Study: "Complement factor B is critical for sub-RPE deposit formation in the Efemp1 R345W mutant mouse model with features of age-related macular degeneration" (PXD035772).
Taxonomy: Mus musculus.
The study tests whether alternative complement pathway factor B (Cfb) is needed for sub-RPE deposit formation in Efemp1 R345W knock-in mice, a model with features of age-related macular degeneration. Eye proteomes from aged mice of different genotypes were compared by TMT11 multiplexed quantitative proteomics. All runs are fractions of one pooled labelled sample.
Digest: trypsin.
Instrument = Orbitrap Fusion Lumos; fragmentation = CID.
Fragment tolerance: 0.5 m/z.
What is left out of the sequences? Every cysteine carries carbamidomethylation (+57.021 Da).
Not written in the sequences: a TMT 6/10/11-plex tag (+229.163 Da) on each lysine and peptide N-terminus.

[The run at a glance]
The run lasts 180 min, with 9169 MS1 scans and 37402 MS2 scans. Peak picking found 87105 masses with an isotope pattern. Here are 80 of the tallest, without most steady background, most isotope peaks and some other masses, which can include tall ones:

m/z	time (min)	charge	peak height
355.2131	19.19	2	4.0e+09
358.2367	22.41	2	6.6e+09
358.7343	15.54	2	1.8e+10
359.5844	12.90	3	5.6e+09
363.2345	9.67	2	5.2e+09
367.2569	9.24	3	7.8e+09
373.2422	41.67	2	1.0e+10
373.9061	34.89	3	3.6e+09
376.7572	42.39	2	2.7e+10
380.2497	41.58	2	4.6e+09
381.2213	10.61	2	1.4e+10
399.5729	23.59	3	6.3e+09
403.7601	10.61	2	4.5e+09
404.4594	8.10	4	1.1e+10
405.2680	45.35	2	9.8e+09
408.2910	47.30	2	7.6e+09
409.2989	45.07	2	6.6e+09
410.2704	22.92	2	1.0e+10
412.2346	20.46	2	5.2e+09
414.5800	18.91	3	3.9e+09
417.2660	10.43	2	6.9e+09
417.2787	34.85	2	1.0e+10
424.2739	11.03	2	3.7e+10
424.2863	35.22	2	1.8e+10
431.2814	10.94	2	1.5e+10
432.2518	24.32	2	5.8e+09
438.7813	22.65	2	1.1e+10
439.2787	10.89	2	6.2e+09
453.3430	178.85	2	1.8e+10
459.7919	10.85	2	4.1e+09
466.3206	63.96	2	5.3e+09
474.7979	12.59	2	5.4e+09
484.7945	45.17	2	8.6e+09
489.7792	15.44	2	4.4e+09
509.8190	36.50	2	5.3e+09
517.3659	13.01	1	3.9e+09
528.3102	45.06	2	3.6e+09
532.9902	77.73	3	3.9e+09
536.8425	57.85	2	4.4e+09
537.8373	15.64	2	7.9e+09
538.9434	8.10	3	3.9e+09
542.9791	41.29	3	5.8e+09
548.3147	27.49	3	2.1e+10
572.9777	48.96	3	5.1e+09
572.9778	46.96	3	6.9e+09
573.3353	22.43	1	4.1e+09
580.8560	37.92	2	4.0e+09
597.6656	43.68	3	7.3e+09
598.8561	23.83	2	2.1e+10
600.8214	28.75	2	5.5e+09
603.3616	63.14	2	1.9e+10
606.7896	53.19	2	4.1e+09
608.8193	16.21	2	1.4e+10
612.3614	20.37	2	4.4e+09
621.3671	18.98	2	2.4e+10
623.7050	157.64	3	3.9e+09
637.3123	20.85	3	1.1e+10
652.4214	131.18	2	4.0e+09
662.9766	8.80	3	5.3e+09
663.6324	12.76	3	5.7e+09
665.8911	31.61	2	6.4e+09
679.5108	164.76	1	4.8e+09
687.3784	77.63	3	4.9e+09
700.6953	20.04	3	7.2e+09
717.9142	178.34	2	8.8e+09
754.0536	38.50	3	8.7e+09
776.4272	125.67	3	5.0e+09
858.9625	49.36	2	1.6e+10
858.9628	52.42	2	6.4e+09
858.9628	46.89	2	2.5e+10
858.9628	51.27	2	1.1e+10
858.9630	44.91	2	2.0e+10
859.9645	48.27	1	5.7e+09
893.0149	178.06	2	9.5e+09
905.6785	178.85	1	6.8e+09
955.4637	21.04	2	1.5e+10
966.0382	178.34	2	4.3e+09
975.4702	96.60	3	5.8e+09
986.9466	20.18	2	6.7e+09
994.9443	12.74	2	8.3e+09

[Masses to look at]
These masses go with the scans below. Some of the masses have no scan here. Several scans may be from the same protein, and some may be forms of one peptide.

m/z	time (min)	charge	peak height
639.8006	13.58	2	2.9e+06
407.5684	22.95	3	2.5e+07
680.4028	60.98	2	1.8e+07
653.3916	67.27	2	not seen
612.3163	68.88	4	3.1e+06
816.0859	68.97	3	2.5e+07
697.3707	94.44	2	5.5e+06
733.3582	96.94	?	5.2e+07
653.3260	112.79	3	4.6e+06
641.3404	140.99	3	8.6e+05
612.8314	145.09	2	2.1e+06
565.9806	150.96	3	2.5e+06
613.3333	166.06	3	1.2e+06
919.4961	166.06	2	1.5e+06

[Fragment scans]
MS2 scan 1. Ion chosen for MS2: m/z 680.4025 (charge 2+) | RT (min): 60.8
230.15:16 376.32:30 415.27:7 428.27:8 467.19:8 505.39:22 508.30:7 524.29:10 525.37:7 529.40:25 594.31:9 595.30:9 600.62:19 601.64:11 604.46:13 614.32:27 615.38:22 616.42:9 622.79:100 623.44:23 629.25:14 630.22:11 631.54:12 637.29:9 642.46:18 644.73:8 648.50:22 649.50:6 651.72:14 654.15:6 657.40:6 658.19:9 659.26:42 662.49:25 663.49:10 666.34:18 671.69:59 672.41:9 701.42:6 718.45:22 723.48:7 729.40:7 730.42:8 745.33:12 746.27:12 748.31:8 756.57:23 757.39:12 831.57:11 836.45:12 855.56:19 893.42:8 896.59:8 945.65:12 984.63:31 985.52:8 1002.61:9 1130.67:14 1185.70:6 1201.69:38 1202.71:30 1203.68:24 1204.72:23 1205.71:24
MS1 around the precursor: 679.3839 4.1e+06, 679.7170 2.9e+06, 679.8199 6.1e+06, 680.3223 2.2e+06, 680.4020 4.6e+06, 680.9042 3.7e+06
Possible identities: {"GQNLNVEK": "99%"}
Source protein: Major urinary protein 4 (Mup4, P11590) (or a close relative)
Explained peaks:
- y1, 376.32
- b2, 415.27
- y2, 505.39
- b3, 529.40
- y3, 604.46
- b4, 642.46
- parent-H2O++, 671.69
- y4-NH3, 701.42
- y4, 718.45
- b5, 756.57
- b5 M+1, 757.39
- y5, 831.57
- b6, 855.56
- y6, 945.65
- b7, 984.63
- b7 M+1, 985.52

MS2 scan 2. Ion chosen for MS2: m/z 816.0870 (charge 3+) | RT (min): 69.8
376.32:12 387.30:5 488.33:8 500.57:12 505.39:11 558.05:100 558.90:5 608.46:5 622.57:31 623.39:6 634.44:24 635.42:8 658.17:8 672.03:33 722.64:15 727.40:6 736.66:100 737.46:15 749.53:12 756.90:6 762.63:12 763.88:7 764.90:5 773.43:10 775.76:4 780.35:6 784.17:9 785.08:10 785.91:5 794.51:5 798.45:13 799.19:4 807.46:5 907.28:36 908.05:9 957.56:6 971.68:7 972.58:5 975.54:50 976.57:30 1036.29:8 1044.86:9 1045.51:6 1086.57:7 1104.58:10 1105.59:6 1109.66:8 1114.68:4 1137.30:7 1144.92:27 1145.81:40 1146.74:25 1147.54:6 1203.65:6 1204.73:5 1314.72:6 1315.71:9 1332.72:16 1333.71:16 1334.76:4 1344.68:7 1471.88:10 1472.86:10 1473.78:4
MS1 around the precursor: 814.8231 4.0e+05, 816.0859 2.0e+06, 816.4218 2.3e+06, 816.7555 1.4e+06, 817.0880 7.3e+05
Possible identities: {"EGKPEDEVEPEDEEK": "99%"}
Source protein: Transcription elongation factor A protein-like 3 (Tceal3, Q8R0A5)
Explained peaks:
- y1, 376.32
- b3++, 387.30
- y2-NH3 or y6++, 488.33
- b5++, 500.57
- y2, 505.39
- b6++, 558.05
- b7++, 622.57
- y3, 634.44
- y3 M+1, 635.42
- b8++, 672.03
- b9-H2O++, 727.40
- b9++, 736.66
- y4, 749.53
- b3, 773.43
- b10++, 785.08
- b12++, 907.28
- y6-H2O, 957.56
- y6, 975.54
- y6 M+1, 976.57
- b14++, 1036.29
- y14++, 1044.86
- y7-H2O, 1086.57
- y7, 1104.58
- y7 M+1, 1105.59
- b6, 1114.68
- y8, 1203.65
- y9-H2O, 1314.72
- y9-NH3, 1315.71
- y9, 1332.72
- y9 M+1, 1333.71
- b9, 1471.88
- b9 M+1, 1472.86

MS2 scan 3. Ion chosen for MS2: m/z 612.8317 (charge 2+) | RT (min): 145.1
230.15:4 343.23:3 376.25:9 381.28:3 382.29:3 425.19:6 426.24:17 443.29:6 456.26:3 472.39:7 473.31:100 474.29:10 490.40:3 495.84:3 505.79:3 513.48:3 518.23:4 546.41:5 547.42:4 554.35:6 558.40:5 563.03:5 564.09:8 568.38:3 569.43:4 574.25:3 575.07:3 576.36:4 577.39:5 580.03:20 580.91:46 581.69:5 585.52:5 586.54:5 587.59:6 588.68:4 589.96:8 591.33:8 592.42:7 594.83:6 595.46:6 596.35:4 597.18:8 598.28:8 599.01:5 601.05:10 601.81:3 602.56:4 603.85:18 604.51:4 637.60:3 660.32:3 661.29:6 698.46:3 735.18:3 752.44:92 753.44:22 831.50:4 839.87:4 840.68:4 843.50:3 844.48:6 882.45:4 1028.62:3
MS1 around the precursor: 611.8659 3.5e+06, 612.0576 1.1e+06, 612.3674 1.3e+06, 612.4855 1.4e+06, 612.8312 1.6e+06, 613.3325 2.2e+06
Possible identities: {"LFFDPNSR": "95%"}
Source protein: Epiplakin (Eppk1, Q8R0W0)
Explained peaks:
- b1, 343.23
- y3, 376.25
- y4-NH3, 456.26
- b2-H2O, 472.39
- y4, 473.31
- y4 M+1, 474.29
- b2, 490.40
- parent-H2O++, 603.85
- b4, 752.44
- b4 M+1, 753.44
- b5-H2O, 831.50
- y7, 882.45

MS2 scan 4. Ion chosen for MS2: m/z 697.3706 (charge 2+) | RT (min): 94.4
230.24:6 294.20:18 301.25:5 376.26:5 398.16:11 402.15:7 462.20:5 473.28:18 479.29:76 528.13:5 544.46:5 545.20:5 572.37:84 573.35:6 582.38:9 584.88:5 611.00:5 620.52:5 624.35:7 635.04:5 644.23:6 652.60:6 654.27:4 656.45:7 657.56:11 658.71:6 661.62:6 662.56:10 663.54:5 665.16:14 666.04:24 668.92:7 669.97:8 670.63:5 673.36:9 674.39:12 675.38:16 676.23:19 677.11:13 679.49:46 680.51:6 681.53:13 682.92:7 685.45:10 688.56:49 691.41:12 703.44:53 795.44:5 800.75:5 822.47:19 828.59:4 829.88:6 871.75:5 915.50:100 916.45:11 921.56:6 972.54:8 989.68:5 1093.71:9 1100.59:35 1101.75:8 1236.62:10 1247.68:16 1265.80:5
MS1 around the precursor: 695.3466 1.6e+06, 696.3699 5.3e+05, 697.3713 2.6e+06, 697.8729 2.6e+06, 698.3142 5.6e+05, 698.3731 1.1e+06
Possible identities: no reliable match

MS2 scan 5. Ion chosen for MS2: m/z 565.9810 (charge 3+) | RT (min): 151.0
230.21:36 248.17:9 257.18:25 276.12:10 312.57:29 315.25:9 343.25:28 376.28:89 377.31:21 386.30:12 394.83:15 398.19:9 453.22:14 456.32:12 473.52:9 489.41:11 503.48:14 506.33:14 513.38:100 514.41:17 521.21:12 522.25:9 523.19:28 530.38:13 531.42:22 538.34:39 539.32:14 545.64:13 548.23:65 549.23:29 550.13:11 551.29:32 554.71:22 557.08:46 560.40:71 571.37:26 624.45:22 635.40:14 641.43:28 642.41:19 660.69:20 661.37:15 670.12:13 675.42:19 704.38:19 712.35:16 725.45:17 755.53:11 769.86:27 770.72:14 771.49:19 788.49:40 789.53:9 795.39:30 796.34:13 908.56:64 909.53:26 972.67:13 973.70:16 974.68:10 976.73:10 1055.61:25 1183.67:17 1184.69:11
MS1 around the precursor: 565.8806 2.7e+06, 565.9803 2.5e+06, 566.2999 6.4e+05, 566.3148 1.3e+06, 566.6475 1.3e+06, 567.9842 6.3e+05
Possible identities: {"LYECLFQHK": "99%"}
Source protein: Glutamine--tRNA ligase (Qars1, Q8BML9)
Explained peaks:
- y2++, 257.18
- a1, 315.25
- b1, 343.25
- y1, 376.28
- y1 M+1, 377.31
- y4++, 394.83
- b4++, 398.19
- b2, 506.33
- y2, 513.38
- y2 M+1, 514.41
- y6++, 531.42
- parent-H2O+++, 560.40
- b3, 635.40
- y3, 641.43
- y4-NH3, 771.49
- y4, 788.49
- y4 M+1, 789.53
- b4, 795.39
- b4 M+1, 796.34
- b5, 908.56
- b5 M+1, 909.53
- b6, 1055.61
- b7, 1183.67
- b7 M+1, 1184.69

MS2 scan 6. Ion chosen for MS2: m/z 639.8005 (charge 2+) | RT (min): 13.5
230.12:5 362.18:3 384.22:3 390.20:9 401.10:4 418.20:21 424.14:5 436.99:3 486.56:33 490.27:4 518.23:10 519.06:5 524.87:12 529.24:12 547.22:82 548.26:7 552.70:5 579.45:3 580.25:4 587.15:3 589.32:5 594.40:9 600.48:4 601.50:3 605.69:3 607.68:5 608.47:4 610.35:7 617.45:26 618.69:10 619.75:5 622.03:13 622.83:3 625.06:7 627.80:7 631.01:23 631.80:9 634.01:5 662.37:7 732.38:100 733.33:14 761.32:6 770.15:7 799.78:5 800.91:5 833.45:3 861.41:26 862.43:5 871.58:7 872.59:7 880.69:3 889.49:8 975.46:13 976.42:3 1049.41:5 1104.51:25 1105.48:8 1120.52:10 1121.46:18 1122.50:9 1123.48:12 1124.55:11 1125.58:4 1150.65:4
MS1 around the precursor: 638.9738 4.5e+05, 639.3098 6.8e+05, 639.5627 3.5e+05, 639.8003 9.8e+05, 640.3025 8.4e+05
Possible identities: {"CQVDENER": "99%"}
Source protein: Sodium/potassium/calcium exchanger 2 (Slc24a2, Q8BUN9)
Explained peaks:
- a1, 362.18
- b1, 390.20
- y3-NH3, 401.10
- y3, 418.20
- a2, 490.27
- b2, 518.23
- b2 M+1, 519.06
- y4-H2O, 529.24
- y4, 547.22
- y4 M+1, 548.26
- a3, 589.32
- b3, 617.45
- parent-H2O++, 631.01
- y5, 662.37
- b4, 732.38
- b4 M+1, 733.33
- y6, 761.32
- a5, 833.45
- b5, 861.41
- b5 M+1, 862.43
- y7, 889.49
- b6, 975.46
- b6 M+1, 976.42
- b7, 1104.51
- b7 M+1, 1105.48

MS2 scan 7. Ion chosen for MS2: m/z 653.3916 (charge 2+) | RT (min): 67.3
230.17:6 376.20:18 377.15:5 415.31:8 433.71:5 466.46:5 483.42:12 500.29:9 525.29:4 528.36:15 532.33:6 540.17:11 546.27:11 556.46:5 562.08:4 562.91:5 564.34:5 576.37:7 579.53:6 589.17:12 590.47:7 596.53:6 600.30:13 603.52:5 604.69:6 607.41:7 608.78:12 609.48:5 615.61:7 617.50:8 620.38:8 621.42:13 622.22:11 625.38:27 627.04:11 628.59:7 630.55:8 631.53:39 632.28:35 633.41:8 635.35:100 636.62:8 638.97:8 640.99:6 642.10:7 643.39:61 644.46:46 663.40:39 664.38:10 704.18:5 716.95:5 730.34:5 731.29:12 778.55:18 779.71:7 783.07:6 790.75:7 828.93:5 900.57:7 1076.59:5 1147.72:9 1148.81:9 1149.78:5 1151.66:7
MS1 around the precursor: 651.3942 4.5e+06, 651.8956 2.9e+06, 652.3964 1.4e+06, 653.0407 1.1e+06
Possible identities: {"GQIN(deam)SSIK": "98%"}
Source protein: Serpin B5 (Serpinb5, P70124)
Explained peaks:
- y1, 376.20
- y1 M+1, 377.15
- b2, 415.31
- a3, 500.29
- b3, 528.36
- y3, 576.37
- b4-H2O, 625.38
- b4, 643.39
- y4, 663.40
- y4 M+1, 664.38
- b5, 730.34
- y5, 778.55
- y5 M+1, 779.71

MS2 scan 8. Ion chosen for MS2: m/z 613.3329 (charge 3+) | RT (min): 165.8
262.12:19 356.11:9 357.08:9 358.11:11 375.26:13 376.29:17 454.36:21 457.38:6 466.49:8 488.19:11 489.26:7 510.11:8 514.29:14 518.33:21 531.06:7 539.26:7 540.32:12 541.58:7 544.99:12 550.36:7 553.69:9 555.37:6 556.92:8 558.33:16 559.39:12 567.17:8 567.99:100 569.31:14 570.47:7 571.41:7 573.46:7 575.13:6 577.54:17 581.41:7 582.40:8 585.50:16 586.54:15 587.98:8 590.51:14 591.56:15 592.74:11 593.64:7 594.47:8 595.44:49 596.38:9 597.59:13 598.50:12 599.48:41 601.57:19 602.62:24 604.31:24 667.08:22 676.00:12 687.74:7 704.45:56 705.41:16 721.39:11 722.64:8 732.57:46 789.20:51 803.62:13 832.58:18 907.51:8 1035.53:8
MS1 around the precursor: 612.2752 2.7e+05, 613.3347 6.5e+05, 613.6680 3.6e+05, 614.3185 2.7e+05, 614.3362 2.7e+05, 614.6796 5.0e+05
Possible identities: {"SLQYGEQVSEILSR": "99%"}
Source protein: DnaJ heat shock protein family (Hsp40) member C13 (Dnajc13, D4AFX7)
Explained peaks:
- y2, 262.12
- y3-NH3, 358.11
- y3, 375.26
- y8-H2O++, 457.38
- y8++, 466.49
- y4, 488.19
- b7++, 518.33
- y9++, 531.06
- b3-H2O, 540.32
- y10-H2O++, 550.36
- b3, 558.33
- b8++, 567.99
- b10++, 676.00
- y6, 704.45
- y6 M+1, 705.41
- b4, 721.39
- b11++, 732.57
- b12++, 789.20
- y7, 803.62
- b13++, 832.58
- b6, 907.51
- b7, 1035.53

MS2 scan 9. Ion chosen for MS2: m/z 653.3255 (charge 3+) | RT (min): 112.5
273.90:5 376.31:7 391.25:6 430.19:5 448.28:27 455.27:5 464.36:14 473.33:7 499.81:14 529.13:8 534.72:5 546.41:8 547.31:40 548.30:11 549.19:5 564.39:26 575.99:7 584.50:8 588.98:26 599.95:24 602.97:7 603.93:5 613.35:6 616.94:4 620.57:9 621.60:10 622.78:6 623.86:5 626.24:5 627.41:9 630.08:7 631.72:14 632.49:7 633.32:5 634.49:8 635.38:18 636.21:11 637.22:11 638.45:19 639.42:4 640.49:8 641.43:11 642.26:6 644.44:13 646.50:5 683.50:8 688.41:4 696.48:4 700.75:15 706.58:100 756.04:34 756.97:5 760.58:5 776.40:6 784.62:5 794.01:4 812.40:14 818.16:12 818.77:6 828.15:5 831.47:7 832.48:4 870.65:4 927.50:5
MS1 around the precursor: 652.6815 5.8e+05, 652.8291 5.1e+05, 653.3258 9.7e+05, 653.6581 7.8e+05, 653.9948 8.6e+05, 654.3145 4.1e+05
Possible identities: {"NEPLEDAEANVVGSER": "99%"}
Source protein: Neurabin-1 (Ppp1r9a, H3BJD6)
Explained peaks:
- y3, 391.25
- y4, 448.28
- b2, 473.33
- y5, 547.31
- y5 M+1, 548.30
- b8++, 564.39
- b9++, 599.95
- y12++, 638.45
- y6, 646.50
- b4, 683.50
- b11++, 706.58
- b12++, 756.04
- y7, 760.58
- b5, 812.40
- y8, 831.47
- y8 M+1, 832.48
- b6, 927.50

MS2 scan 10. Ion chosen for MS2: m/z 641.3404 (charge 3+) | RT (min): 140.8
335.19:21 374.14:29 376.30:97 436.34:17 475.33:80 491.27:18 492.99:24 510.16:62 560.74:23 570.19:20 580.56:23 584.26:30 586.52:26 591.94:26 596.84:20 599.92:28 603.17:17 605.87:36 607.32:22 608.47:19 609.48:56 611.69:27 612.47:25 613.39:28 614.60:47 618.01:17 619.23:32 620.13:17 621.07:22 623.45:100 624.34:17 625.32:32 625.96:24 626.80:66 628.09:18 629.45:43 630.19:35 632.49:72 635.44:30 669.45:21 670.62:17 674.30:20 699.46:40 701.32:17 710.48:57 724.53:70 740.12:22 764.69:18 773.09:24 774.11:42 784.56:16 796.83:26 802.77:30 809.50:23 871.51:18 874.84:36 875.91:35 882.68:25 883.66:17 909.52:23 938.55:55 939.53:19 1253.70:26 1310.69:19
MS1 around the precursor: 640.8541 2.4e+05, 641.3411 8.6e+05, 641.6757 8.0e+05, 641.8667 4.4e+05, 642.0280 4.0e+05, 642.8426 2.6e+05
Possible identities: {"DFMSVELSDGHVK": "99%"}
Source protein: Laminin subunit alpha-2 (Lama2, Q60675)
Explained peaks:
- y1, 376.30
- y6++, 436.34
- y2, 475.33
- y7++, 492.99
- b8++, 570.19
- y9++, 607.32
- b3, 623.45
- b3 M+1, 624.34
- parent-H2O+++, 635.44
- y4, 669.45
- b4, 710.48
- b11++, 724.53
- b12++, 774.11
- y5, 784.56
- b5, 809.50
- y6, 871.51
- b6, 938.55
- b6 M+1, 939.53
- b9, 1253.70
- b10, 1310.69

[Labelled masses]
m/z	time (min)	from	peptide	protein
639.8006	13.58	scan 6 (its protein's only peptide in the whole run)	CQVDENER	Slc24a2 (rests on one peptide)
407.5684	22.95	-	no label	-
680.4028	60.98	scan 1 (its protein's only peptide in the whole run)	GQNLNVEK	Mup4 (or a close relative) (rests on one peptide)
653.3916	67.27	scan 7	GQIN(deam)SSIK	Serpinb5
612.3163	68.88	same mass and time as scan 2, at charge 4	EGKPEDEVEPEDEEK	Tceal3
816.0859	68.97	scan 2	EGKPEDEVEPEDEEK	Tceal3
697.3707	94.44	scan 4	no label	-
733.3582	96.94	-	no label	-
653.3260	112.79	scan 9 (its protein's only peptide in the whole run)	NEPLEDAEANVVGSER	Ppp1r9a (rests on one peptide)
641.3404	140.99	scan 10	DFMSVELSDGHVK	Lama2
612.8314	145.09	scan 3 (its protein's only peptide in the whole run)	LFFDPNSR	Eppk1 (rests on one peptide)
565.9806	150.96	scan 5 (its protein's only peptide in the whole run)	LYECLFQHK	Qars1 (rests on one peptide)
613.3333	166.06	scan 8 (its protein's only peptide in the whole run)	SLQYGEQVSEILSR	Dnajc13 (rests on one peptide)
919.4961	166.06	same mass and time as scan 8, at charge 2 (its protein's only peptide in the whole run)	SLQYGEQVSEILSR	Dnajc13 (rests on one peptide)